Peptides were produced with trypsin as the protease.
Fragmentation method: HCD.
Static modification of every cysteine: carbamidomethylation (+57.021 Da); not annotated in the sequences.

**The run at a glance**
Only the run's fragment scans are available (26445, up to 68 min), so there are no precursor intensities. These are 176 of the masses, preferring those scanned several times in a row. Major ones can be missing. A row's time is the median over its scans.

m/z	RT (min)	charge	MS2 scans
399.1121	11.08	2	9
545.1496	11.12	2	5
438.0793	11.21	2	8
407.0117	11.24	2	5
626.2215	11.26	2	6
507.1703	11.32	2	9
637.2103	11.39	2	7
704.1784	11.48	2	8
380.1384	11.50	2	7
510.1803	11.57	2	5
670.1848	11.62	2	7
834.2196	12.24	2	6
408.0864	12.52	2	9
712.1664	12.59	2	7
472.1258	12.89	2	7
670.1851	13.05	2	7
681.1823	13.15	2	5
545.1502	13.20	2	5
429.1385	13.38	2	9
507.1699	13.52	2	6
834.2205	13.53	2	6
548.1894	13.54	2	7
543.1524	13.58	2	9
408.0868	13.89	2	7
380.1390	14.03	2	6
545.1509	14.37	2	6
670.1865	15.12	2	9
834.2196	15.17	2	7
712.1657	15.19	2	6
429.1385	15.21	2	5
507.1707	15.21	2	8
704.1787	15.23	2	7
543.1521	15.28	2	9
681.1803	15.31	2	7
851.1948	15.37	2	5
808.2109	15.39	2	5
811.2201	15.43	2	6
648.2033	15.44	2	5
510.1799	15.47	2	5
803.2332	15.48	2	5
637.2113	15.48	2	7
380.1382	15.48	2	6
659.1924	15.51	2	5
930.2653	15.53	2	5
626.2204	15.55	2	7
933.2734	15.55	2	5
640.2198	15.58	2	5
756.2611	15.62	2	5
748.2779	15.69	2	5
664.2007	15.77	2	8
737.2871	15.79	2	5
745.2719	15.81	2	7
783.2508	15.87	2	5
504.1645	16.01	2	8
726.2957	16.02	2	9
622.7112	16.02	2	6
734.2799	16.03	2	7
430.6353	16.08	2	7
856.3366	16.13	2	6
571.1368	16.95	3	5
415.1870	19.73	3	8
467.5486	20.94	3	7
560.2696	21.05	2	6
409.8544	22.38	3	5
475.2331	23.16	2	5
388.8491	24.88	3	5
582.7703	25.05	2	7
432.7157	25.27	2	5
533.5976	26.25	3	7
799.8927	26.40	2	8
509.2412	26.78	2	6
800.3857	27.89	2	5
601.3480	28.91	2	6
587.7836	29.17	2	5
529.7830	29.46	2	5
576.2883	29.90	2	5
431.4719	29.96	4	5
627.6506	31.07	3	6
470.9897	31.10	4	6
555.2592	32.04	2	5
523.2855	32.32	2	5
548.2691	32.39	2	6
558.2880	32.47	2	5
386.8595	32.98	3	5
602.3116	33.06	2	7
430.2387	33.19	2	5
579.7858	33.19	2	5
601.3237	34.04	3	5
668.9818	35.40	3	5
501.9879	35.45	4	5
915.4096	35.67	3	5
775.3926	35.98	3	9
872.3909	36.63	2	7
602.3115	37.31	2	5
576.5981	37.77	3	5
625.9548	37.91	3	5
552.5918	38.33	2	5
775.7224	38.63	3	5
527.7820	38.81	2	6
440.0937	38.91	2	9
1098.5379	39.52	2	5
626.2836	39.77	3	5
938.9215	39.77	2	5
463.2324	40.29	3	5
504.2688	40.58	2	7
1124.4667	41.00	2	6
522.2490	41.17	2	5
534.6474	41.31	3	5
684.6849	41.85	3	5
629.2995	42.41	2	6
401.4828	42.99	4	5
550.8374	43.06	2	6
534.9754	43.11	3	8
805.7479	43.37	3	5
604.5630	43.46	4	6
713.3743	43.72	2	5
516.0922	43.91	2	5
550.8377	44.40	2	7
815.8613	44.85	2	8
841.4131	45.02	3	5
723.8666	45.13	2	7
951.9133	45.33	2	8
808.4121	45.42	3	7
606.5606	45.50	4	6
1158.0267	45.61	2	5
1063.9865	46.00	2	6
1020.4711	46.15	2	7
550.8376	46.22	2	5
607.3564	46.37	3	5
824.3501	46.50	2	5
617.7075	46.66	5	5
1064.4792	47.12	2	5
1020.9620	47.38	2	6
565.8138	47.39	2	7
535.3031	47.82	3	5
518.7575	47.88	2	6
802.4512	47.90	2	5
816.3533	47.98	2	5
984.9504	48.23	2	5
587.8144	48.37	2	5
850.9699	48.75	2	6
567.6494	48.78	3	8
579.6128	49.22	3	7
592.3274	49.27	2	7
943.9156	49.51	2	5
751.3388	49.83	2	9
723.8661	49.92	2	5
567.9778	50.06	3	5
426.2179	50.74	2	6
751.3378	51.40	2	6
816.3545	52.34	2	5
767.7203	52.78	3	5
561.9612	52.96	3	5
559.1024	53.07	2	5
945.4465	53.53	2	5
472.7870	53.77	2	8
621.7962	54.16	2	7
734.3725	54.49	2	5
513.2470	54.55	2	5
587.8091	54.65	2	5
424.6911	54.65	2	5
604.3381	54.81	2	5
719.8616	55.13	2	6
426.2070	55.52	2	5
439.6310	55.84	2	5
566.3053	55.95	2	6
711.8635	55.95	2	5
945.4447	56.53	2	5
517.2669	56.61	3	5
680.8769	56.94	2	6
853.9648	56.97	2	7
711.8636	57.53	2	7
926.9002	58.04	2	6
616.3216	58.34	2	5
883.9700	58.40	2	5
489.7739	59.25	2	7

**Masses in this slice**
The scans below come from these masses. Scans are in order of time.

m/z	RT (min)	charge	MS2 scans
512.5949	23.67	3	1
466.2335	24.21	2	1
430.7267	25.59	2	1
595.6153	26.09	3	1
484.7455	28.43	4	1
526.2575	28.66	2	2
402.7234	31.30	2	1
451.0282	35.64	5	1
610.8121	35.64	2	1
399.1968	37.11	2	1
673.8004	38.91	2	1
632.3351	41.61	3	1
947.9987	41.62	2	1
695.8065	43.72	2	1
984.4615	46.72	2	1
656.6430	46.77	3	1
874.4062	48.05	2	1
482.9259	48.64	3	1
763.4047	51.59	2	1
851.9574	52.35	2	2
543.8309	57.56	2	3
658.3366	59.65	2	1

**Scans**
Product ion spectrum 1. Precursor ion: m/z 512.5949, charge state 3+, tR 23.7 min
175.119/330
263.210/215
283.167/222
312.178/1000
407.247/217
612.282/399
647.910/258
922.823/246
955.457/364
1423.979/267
Top hit: KTGHRETINADHR at M+1 (45%) / KTGHRETIN(+0.98)ADHR (25%)
The 1 Da shift has two readings: isotope or deamidation.
Assigned peaks, assuming the first:
175.119	y_1
312.178	y_2
612.282	y_5
955.457	y_8

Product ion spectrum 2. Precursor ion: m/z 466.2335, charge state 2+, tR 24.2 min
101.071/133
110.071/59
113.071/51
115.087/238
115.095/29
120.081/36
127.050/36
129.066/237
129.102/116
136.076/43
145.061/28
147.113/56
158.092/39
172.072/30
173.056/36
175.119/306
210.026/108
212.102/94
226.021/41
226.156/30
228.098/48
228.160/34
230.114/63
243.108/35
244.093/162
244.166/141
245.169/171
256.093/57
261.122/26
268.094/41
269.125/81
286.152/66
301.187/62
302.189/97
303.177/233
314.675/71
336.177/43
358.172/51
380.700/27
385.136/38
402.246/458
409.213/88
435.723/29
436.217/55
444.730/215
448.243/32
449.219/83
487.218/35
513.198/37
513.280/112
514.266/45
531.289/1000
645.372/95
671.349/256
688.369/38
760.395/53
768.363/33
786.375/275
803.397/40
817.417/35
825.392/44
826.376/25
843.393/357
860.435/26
Top hit: AGDR(+0.98)EVQR (90%)
Assigned peaks:
101.071	a_2
129.066	b_2
145.061	int GD-CO
158.092	y_1-NH3
173.056	int GD
175.119	y_1
244.093	b_3
286.152	y_2-NH3
303.177	y_2
336.177	y_5-NH3++
402.246	y_3
513.198	b_5-NH3
513.280	y_4-H2O
514.266	y_4-NH3
531.289	y_4
671.349	y_5-NH3
688.369	y_5
786.375	y_6-NH3
803.397	y_6
843.393	y_7-NH3

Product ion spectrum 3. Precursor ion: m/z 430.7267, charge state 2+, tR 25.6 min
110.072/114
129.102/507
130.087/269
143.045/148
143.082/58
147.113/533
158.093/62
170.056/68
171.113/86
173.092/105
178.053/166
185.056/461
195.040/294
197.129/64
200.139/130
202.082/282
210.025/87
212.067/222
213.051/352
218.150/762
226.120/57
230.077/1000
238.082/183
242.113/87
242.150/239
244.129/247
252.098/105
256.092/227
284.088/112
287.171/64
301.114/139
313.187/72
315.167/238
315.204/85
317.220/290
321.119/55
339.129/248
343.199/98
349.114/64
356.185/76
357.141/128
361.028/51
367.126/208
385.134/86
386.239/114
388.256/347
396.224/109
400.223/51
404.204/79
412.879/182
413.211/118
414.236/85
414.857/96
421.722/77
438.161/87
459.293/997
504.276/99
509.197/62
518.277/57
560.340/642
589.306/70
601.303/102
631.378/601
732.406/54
Top hit: DNATAAVAK (99%)
Assigned peaks:
129.102	y_1-H2O
130.087	y_1-NH3
143.082	int AA
147.113	y_1
171.113	int AV
173.092	int AT
200.139	y_2-H2O
202.082	a_2
212.067	b_2-H2O
213.051	b_2-NH3
218.150	y_2
226.120	int ATA-H2O
230.077	b_2
242.150	int AAV
244.129	int ATA
284.088	b_3-NH3
301.114	b_3
313.187	int AAVA
315.167	int ATAA
317.220	y_3
343.199	int TAAV
385.134	b_4-NH3
388.256	y_4
421.722	parent-H2O++
459.293	y_5
560.340	y_6
631.378	y_7

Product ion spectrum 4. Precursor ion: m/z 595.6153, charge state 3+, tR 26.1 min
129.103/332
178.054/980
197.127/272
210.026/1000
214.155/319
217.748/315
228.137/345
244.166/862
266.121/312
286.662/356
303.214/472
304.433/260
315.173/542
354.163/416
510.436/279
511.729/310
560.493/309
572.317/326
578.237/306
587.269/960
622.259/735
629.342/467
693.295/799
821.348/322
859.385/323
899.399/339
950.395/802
Top hit: VQFHQ(+0.98)ERDDGPGDKR (55%) / VQ(+0.98)FHQERDDGPGDKR (10%)
Assigned peaks, assuming the first:
228.137	b_2
286.662	y_5++
303.214	y_2
315.173	y_6++
572.317	y_5
629.342	y_6
859.385	y_8

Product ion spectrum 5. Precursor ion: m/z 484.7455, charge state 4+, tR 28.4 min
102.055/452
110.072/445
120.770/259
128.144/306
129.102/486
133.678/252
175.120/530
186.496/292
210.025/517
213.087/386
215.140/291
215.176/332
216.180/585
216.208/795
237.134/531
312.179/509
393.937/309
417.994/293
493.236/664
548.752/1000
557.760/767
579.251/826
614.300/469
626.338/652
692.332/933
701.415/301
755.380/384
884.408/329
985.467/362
Top hit: VHSDRLLETEEGKEHR at M+1 (90%)
Assigned peaks:
102.055	imm E
110.072	imm H
175.120	y_1
237.134	b_2
312.179	y_2
493.236	y_8++
548.752	y_9-H2O++
557.760	y_9++
614.300	y_10++
626.338	y_5
755.380	y_6
884.408	y_7
985.467	y_8

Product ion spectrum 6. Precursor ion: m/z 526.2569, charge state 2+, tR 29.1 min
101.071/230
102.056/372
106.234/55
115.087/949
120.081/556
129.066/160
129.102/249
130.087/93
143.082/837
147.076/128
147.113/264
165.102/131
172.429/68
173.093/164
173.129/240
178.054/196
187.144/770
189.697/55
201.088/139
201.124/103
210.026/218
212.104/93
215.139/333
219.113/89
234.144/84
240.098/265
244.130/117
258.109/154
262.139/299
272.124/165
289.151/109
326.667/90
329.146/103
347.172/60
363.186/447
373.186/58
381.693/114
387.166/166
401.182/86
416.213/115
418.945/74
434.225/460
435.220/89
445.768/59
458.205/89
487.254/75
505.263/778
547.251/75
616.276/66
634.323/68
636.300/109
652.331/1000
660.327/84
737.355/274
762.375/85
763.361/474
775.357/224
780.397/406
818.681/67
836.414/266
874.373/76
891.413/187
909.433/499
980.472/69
Top hit: AAEQFAATDK (99%)
Assigned peaks:
101.071	imm Q
102.056	imm E
115.087	a_2
120.081	imm F
129.102	y_1-H2O
130.087	y_1-NH3
143.082	b_2
147.113	y_1
173.093	int AT
201.088	int AE
219.113	int FA
240.098	int EQ-H2O
244.130	a_3
258.109	int EQ
262.139	y_2
272.124	b_3
326.667	y_6++
329.146	int AEQ
347.172	int QFA
363.186	y_3
381.693	y_7-H2O++
416.213	y_4-H2O
434.225	y_4
487.254	y_5-H2O
505.263	y_5
547.251	b_5
634.323	y_6-H2O
652.331	y_6
762.375	y_7-H2O
763.361	y_7-NH3
780.397	y_7
891.413	y_8-H2O
909.433	y_8
980.472	y_9

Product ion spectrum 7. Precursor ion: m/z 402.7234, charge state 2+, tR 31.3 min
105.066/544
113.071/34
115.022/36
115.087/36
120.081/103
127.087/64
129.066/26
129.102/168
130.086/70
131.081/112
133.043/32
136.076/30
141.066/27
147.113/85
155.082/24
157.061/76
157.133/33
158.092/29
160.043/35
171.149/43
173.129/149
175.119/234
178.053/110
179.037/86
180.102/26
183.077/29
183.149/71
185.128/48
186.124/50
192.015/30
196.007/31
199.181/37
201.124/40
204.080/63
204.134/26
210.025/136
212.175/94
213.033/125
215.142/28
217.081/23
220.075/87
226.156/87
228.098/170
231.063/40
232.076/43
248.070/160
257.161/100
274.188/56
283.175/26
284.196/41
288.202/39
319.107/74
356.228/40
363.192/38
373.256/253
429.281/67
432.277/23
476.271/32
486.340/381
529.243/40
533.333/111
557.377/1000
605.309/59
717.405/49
Top hit: SCAIVVR (99%)
Assigned peaks:
133.043	imm C(cam)
157.133	int AI-CO
158.092	y_1-NH3
175.119	y_1
185.128	int AI
204.080	int CA-CO
220.075	a_2
232.076	int CA
248.070	b_2
257.161	y_2-NH3
274.188	y_2
284.196	int AIV
319.107	b_3
356.228	y_3-NH3
373.256	y_3
486.340	y_4
557.377	y_5
717.405	y_6

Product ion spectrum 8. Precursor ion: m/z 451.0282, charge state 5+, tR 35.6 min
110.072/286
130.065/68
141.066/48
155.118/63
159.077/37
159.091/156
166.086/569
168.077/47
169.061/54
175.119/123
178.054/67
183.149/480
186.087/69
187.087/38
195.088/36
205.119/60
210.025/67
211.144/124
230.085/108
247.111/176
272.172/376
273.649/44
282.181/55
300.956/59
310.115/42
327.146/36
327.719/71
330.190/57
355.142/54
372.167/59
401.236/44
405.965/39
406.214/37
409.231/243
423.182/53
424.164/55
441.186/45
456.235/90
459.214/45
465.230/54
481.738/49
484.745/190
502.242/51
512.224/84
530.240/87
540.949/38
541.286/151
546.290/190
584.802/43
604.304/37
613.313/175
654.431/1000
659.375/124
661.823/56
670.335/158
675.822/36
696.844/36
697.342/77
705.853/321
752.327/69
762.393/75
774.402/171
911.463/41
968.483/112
Top hit: QGWSATPIANGSLGHDIHHPR (99%)
Assigned peaks:
110.072	imm H
141.066	int SA-H2O
159.077	int SA
159.091	imm W
168.077	b_2-H2O
169.061	b_2-NH3
175.119	y_1
183.149	int PI-CO
186.087	b_2
195.088	int GH
205.119	y_3++
211.144	int PI
272.172	y_2
273.649	y_4++
282.181	int PIA
310.115	int GHD
330.190	y_5++
355.142	b_3-NH3
372.167	b_3
409.231	y_3
441.186	b_4-H2O
456.235	y_7++
484.745	y_8++
502.242	a_5
512.224	b_5-H2O
530.240	b_5
540.949	y_15+++
541.286	y_9++
546.290	y_4
584.802	y_10++
604.304	y_11-H2O++
613.313	y_11++
659.375	y_5
661.823	y_12-NH3++
670.335	y_12++
696.844	y_13-H2O++
697.342	y_13-NH3++
705.853	y_13++
762.393	y_14++
774.402	y_6
911.463	y_7
968.483	y_8

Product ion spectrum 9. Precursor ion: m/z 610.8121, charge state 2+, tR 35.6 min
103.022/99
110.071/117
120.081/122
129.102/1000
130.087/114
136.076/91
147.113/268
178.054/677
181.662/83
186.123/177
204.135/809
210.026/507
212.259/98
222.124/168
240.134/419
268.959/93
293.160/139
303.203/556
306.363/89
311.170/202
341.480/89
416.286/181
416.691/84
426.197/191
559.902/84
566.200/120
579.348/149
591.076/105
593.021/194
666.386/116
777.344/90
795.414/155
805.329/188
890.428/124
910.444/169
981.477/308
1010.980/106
Top hit: (-17.03)-QKADESYIVGK (50%) / (-17.03)-QKADESYLVGK (50%)
The I/L forms fit the peaks equally well.
Assigned peaks, assuming the first:
129.102	y_1-H2O
130.087	y_1-NH3
136.076	imm Y
147.113	y_1
186.123	y_2-H2O
204.135	y_2
222.124	b_2-H2O
240.134	b_2
293.160	b_3-H2O
303.203	y_3
311.170	b_3
416.286	y_4
426.197	b_4
579.348	y_5
666.386	y_6
777.344	a_7
795.414	y_7
805.329	b_7
910.444	y_8
981.477	y_9

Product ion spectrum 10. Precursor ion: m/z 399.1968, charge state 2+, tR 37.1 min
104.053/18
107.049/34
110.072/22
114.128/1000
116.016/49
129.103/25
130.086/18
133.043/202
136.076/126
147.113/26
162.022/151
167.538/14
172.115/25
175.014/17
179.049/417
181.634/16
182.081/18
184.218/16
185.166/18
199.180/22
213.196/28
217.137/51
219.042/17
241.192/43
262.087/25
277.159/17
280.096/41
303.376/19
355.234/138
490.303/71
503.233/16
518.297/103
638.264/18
Top hit: no reliable match

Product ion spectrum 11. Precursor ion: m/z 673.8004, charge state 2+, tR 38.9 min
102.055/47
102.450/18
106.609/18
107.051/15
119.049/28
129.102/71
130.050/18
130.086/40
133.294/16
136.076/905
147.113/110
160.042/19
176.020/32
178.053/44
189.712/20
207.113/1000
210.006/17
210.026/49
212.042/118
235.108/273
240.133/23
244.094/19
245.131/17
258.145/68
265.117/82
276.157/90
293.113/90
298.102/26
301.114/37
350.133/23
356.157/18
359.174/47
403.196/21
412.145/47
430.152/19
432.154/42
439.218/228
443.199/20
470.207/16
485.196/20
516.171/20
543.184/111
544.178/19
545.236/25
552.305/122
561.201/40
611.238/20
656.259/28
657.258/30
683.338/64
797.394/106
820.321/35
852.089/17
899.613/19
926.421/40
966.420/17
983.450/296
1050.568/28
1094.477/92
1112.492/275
Top hit: AYEGENMLYEK (99%)
Assigned peaks:
102.055	imm E
129.102	y_1-H2O
130.086	y_1-NH3
136.076	imm Y
147.113	y_1
207.113	a_2
235.108	b_2
244.094	int EN
245.131	int ML
258.145	y_2-H2O
265.117	int YE-CO
276.157	y_2
293.113	int YE
301.114	int GEN
350.133	int YEG
359.174	int NML
432.154	int GENM
439.218	y_3
552.305	y_4
683.338	y_5
797.394	y_6
926.421	y_7
966.420	y_8-NH3
983.450	y_8
1094.477	y_9-H2O
1112.492	y_9

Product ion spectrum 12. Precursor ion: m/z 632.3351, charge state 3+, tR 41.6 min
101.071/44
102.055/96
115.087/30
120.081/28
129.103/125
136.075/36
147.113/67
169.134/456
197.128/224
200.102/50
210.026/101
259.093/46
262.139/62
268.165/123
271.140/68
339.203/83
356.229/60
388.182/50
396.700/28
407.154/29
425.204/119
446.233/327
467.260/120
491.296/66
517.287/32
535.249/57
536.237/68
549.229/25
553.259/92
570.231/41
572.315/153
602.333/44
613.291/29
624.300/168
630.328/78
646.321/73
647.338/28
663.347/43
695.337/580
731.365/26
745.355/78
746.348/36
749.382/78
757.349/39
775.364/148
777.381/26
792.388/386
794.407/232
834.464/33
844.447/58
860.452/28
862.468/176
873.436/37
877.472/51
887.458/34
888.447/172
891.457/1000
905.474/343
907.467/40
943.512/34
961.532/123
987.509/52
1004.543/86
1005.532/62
Top hit: KFTR(+0.98)EEIVPVAAQYDK (90%)
Assigned peaks:
101.071	imm Q
102.055	imm E
120.081	imm F
129.103	y_1-H2O
136.075	imm Y
147.113	y_1
169.134	int VP-CO
197.128	int VP
200.102	int AQ
259.093	int EE
262.139	y_2
268.165	int PVA
271.140	int AAQ
339.203	int PVAA
388.182	b_6-NH3++
396.700	b_6++
407.154	int QYD
425.204	y_3
446.233	y_8++
467.260	int PVAAQ
535.249	y_4-H2O
536.237	y_4-NH3
553.259	y_4
624.300	y_5
630.328	int PVAAQY
646.321	b_5-NH3
663.347	b_5
695.337	y_6
775.364	b_6-NH3
777.381	y_7-NH3
792.388	b_6
794.407	y_7
887.458	b_7-H2O
888.447	b_7-NH3
891.457	y_8
905.474	b_7
987.509	b_8-NH3
1004.543	b_8

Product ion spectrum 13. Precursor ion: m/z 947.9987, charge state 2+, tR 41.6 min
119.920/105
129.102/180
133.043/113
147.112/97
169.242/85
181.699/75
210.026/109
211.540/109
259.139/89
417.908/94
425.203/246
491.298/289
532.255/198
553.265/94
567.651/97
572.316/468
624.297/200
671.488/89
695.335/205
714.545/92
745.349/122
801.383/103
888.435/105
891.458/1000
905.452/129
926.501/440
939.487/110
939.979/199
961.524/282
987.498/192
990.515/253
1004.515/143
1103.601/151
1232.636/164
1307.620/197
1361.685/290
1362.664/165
Top hit: KFTREEIVPVAAQYDK at M+1 (90%)
Assigned peaks:
129.102	y_1-H2O
147.112	y_1
425.203	y_3
553.265	y_4
624.297	y_5
695.335	y_6
891.458	y_8
990.515	y_9
1103.601	y_10
1232.636	y_11
1361.685	y_12

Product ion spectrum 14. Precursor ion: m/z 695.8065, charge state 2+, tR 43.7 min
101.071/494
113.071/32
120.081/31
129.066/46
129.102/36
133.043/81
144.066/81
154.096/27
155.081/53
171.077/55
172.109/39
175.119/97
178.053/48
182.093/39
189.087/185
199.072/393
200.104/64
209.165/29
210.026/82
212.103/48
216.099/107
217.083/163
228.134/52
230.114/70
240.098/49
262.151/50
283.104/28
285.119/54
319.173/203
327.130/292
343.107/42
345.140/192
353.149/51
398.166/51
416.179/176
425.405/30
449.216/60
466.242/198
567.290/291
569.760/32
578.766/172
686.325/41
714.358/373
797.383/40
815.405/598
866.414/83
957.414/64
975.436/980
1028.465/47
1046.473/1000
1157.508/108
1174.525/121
Top hit: DTQACTFTFGSR (99%)
Assigned peaks:
101.071	imm Q
120.081	imm F
133.043	imm C(cam)
172.109	int QA-CO
175.119	y_1
189.087	a_2
199.072	b_2-H2O
200.104	int QA
212.103	int TQ-H2O
217.083	b_2
230.114	int TQ
262.151	y_2
319.173	y_3
327.130	b_3-H2O
345.140	b_3
398.166	b_4-H2O
416.179	b_4
449.216	y_4-NH3
466.242	y_4
567.290	y_5
578.766	y_10-H2O++
714.358	y_6
815.405	y_7
975.436	y_8
1028.465	y_9-H2O
1046.473	y_9
1157.508	y_10-NH3
1174.525	y_10

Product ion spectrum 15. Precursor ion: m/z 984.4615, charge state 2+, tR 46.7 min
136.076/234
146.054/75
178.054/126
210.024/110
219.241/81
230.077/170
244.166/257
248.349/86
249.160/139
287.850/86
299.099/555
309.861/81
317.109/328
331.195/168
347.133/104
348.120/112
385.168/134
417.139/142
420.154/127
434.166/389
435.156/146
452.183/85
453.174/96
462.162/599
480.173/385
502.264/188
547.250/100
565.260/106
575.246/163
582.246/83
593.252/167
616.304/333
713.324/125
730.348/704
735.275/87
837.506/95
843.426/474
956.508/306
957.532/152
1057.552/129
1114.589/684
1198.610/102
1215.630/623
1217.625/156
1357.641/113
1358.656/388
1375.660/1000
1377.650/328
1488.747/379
Top hit: DGGSYICTGTLLNNGNSPK (99%)
Assigned peaks:
136.076	imm Y
230.077	b_3
244.166	y_2
299.099	b_4-H2O
317.109	b_4
331.195	y_3
420.154	int CTGT
462.162	b_5-H2O
480.173	b_5
502.264	y_5
565.260	a_6
575.246	b_6-H2O
593.252	b_6
616.304	y_6
713.324	y_7-NH3
730.348	y_7
735.275	b_7-H2O
843.426	y_8
956.508	y_9
1057.552	y_10
1114.589	y_11
1198.610	y_12-NH3
1215.630	y_12
1357.641	y_13-H2O
1375.660	y_13
1488.747	y_14

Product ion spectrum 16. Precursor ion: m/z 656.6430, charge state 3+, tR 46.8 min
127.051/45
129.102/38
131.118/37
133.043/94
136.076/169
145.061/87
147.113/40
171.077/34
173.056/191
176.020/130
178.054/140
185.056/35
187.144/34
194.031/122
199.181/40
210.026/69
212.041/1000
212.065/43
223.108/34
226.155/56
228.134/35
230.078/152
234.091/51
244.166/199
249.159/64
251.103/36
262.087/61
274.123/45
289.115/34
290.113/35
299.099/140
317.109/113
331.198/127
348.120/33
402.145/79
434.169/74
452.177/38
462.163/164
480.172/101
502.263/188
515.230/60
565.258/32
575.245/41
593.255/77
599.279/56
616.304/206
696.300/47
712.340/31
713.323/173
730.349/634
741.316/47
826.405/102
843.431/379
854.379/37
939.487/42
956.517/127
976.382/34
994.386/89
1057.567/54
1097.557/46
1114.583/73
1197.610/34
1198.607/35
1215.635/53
The same neutral mass as scan 15, at another charge and at about the same time. Shared peaks include that scan's y_5, y_6, y_7, y_8, y_9, y_10, y_11 and y_12.
Top hit: DGGSYICTGTLLNNGNSPK (99%)
Assigned peaks:
129.102	y_1-H2O
133.043	imm C(cam)
136.076	imm Y
145.061	a_2
147.113	y_1
173.056	b_2
212.065	b_3-H2O
223.108	int SY-CO
226.155	y_2-H2O
228.134	int LN
230.078	b_3
234.091	int CT-CO
244.166	y_2
251.103	int SY
262.087	int CT
274.123	int IC
289.115	a_4
299.099	b_4-H2O
317.109	b_4
331.198	y_3
452.177	a_5
462.163	b_5-H2O
480.172	b_5
502.263	y_5
575.245	b_6-H2O
593.255	b_6
599.279	y_6-NH3
616.304	y_6
712.340	y_7-H2O
713.323	y_7-NH3
730.349	y_7
826.405	y_15++
843.431	y_8
939.487	y_9-NH3
956.517	y_9
994.386	b_10-H2O
1057.567	y_10
1097.557	y_11-NH3
1114.583	y_11
1198.607	y_12-NH3
1215.635	y_12

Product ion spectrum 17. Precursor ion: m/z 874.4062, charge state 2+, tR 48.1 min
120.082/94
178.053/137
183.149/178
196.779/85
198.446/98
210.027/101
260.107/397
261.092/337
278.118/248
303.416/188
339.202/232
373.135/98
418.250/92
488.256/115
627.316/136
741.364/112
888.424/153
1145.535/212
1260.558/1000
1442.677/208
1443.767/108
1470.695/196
Top hit: RNLQDNFQEDPIQM (90%)
Assigned peaks:
120.082	imm F
260.107	y_2-H2O
261.092	y_2-NH3
278.118	y_2
339.202	int PIQ
373.135	int QED
488.256	y_4
627.316	b_5
741.364	b_6
888.424	b_7
1145.535	b_9
1260.558	b_10
1470.695	b_12

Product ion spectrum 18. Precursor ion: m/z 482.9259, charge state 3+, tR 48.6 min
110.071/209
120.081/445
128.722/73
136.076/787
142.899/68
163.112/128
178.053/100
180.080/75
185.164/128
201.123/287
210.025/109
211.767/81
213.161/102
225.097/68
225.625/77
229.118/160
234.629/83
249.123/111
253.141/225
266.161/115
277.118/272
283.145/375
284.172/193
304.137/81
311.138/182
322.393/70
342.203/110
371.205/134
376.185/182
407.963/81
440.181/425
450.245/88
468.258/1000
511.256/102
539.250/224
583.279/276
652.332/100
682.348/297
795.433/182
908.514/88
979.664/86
Top hit: YFEVILVDPSHK (99%)
Assigned peaks:
110.071	imm H
120.081	imm F
136.076	imm Y
185.164	int VI-CO
201.123	int EV-CO
213.161	int VI
225.097	int SH
225.625	y_4-H2O++
229.118	int EV
234.629	y_4++
249.123	int FE-CO
266.161	y_2-H2O
277.118	int FE
283.145	a_2
284.172	y_2
311.138	b_2
342.203	int EVI
371.205	y_3
376.185	int FEV
440.181	b_3
450.245	y_4-H2O
468.258	y_4
511.256	a_4
539.250	b_4
583.279	y_5
652.332	b_5
682.348	y_6
795.433	y_7
908.514	y_8

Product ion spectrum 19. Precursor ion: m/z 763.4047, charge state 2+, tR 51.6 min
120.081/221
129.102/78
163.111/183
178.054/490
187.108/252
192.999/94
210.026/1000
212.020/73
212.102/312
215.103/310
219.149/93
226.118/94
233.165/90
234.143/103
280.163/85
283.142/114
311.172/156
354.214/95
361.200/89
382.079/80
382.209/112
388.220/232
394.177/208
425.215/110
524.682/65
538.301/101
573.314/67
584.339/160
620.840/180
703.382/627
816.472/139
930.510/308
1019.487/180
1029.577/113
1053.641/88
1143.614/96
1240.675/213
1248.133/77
Top hit: DVAPNVNLPLVCSK (99%)
Assigned peaks:
129.102	y_1-H2O
187.108	a_2
215.103	b_2
234.143	y_2
283.142	int APN
311.172	int PNV
382.209	int VAPN
394.177	y_3
425.215	int PNVN
538.301	int PNVNL
620.840	y_11++
703.382	y_6
816.472	y_7
930.510	y_8
1029.577	y_9
1143.614	y_10
1240.675	y_11

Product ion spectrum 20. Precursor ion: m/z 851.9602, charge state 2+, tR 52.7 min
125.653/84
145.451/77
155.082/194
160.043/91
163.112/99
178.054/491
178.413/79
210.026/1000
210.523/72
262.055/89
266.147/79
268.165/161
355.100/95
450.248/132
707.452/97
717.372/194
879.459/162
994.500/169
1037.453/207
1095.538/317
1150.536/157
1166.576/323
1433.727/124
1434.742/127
Top hit: VGLPGLATDTQTVFQR (90%)
Assigned peaks:
268.165	int GLP
450.248	y_3
717.372	y_13++
879.459	y_7
994.500	y_8
1095.538	y_9
1166.576	y_10
1433.727	y_13
1434.742	y_13 M+1

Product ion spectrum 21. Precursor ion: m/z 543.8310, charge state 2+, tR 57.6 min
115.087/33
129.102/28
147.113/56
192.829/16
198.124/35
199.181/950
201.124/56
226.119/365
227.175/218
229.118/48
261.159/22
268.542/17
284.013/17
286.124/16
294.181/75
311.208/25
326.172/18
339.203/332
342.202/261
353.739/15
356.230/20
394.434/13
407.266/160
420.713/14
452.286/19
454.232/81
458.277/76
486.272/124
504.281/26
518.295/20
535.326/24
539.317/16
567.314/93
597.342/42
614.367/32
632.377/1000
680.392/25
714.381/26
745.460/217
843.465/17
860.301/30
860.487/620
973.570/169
Top hit: IIDIPQLFK (99%)
Assigned peaks:
129.102	y_1-H2O
147.113	y_1
198.124	int PQ-CO
199.181	a_2
201.124	int ID-CO
226.119	int PQ
227.175	b_2
229.118	int ID
261.159	int LF
294.181	y_2
326.172	int DIP
339.203	int IPQ
342.202	b_3
407.266	y_3
452.286	int IPQL
454.232	int DIPQ
486.272	int PQLF
518.295	y_4-NH3
535.326	y_4
632.377	y_5
680.392	b_6
745.460	y_6
843.465	y_7-NH3
860.487	y_7
973.570	y_8

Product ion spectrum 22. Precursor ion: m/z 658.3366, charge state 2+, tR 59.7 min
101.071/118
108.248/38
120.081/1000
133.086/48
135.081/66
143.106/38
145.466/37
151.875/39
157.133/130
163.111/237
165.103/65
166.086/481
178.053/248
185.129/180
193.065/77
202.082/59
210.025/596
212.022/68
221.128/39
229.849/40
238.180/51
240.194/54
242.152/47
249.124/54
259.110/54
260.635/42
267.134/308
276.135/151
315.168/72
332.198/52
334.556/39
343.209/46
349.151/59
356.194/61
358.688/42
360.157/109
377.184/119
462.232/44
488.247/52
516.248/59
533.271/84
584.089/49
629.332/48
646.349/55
Top hit: LAFSNLQFQTF (99%)
Assigned peaks:
101.071	imm Q
120.081	imm F
157.133	a_2
166.086	y_1
185.129	b_2
202.082	int SN
242.152	int LQ
249.124	y_2-H2O
267.134	y_2
276.135	int QF
315.168	int SNL
332.198	b_3
349.151	int FSN
356.194	int NLQ
377.184	y_3-H2O
462.232	int FSNL
516.248	b_5-NH3
533.271	b_5
629.332	b_6-NH3
646.349	b_6

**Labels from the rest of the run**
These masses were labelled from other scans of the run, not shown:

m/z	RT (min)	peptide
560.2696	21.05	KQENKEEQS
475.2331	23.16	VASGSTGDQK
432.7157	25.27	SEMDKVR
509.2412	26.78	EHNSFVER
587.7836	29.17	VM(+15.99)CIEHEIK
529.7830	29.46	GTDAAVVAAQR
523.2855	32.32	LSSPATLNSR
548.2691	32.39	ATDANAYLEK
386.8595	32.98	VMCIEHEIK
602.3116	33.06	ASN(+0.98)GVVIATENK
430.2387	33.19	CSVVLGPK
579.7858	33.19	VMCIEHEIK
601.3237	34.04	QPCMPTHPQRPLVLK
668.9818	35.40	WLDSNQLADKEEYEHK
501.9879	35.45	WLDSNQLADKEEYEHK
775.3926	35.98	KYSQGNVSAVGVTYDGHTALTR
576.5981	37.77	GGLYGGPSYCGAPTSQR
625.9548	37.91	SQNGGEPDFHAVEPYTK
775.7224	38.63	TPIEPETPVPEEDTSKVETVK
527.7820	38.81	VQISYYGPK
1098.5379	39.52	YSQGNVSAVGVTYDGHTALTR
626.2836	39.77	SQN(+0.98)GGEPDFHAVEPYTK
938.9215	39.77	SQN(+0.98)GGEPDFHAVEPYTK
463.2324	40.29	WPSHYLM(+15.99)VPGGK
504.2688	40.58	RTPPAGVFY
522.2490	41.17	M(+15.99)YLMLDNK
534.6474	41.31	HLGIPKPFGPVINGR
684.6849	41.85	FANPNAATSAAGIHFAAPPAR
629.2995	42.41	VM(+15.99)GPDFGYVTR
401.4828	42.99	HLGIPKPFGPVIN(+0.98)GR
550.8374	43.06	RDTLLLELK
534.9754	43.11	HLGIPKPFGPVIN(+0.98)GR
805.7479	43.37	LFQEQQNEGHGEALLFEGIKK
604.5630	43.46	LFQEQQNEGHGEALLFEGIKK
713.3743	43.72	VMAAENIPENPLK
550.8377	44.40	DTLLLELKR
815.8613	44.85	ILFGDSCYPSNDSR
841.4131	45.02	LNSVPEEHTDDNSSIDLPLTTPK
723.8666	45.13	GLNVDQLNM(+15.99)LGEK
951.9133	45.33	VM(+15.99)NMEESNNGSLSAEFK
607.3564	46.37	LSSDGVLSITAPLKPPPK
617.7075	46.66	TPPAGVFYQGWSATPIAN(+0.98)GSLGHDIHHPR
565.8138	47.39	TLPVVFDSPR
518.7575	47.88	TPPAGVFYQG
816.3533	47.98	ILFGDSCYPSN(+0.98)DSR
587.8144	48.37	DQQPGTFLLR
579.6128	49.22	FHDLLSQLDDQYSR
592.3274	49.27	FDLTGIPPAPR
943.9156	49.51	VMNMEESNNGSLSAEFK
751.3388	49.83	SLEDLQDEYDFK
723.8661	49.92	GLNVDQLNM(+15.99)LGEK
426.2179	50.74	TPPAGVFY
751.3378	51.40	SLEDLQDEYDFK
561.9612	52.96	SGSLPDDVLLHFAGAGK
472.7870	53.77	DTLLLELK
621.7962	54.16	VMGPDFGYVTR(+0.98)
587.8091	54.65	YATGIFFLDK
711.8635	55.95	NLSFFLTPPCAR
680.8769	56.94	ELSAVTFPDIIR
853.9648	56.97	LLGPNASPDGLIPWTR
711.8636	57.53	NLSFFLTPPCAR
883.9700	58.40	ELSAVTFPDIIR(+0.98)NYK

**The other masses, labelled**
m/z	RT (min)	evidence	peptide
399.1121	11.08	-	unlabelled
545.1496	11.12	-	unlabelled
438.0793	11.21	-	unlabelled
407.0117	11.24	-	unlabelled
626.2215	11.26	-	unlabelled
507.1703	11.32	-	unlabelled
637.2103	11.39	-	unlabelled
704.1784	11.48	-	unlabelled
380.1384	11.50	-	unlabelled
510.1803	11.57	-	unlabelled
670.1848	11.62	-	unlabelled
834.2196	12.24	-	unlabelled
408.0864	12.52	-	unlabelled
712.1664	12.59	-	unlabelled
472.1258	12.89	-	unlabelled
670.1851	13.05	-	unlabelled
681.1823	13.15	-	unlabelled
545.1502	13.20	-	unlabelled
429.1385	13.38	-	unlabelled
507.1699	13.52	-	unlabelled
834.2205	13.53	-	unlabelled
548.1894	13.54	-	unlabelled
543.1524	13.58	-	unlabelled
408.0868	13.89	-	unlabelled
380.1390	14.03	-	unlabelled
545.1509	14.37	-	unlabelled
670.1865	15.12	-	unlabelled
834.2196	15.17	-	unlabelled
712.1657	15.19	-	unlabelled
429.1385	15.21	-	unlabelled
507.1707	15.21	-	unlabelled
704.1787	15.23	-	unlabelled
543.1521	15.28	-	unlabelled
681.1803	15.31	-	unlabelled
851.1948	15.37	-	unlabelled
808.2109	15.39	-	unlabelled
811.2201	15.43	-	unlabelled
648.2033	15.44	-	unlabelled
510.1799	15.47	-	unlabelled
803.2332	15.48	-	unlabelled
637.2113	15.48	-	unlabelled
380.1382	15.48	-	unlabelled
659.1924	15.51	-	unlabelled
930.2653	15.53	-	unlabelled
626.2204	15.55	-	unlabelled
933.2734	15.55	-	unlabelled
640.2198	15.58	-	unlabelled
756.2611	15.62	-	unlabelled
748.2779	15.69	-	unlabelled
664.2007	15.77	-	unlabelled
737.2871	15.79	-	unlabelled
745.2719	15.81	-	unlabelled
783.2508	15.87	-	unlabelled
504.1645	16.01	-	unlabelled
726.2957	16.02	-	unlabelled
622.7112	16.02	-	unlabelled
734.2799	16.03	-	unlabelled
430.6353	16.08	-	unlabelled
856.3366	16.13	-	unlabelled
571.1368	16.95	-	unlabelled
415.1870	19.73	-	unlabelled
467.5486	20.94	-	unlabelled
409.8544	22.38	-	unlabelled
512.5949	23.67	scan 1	KTGHRETINADHR at M+1 (only a guess)
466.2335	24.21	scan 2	AGDR(+0.98)EVQR
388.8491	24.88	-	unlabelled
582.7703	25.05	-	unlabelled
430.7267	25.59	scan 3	DNATAAVAK
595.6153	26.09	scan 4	VQFHQ(+0.98)ERDDGPGDKR (uncertain)
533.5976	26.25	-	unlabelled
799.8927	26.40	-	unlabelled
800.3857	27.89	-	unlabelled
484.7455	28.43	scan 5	VHSDRLLETEEGKEHR at M+1
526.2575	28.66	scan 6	AAEQFAATDK
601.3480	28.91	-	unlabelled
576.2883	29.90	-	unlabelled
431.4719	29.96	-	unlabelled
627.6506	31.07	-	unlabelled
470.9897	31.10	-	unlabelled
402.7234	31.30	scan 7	SCAIVVR
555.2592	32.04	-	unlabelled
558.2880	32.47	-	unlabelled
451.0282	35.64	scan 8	QGWSATPIANGSLGHDIHHPR
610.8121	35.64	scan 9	(-17.03)-QKADESYIVGK (I or L uncertain)
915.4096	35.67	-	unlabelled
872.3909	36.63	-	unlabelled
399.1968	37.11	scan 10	unlabelled
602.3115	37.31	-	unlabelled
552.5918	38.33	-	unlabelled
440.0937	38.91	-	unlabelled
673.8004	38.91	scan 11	AYEGENMLYEK
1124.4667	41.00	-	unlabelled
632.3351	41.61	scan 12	KFTR(+0.98)EEIVPVAAQYDK
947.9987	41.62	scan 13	KFTREEIVPVAAQYDK at M+1
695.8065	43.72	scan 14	DTQACTFTFGSR
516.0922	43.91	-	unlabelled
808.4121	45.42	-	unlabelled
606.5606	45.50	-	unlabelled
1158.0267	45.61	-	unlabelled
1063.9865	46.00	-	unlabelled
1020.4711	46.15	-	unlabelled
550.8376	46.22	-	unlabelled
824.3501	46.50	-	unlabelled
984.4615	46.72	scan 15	DGGSYICTGTLLNNGNSPK
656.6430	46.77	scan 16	DGGSYICTGTLLNNGNSPK
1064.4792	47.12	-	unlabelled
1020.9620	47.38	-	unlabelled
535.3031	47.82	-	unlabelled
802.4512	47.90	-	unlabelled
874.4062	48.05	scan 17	RNLQDNFQEDPIQM
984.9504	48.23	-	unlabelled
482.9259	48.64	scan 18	YFEVILVDPSHK
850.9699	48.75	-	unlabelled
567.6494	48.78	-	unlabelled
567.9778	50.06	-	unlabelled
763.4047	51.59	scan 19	DVAPNVNLPLVCSK
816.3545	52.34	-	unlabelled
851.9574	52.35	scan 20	VGLPGLATDTQTVFQR
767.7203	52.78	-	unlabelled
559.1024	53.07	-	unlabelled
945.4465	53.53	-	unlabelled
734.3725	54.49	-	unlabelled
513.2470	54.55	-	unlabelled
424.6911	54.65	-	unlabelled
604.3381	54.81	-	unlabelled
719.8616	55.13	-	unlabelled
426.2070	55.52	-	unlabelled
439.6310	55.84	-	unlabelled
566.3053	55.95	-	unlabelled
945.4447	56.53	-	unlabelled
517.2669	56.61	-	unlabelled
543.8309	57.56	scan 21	IIDIPQLFK
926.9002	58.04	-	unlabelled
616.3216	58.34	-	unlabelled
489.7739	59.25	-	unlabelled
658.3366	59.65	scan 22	LAFSNLQFQTF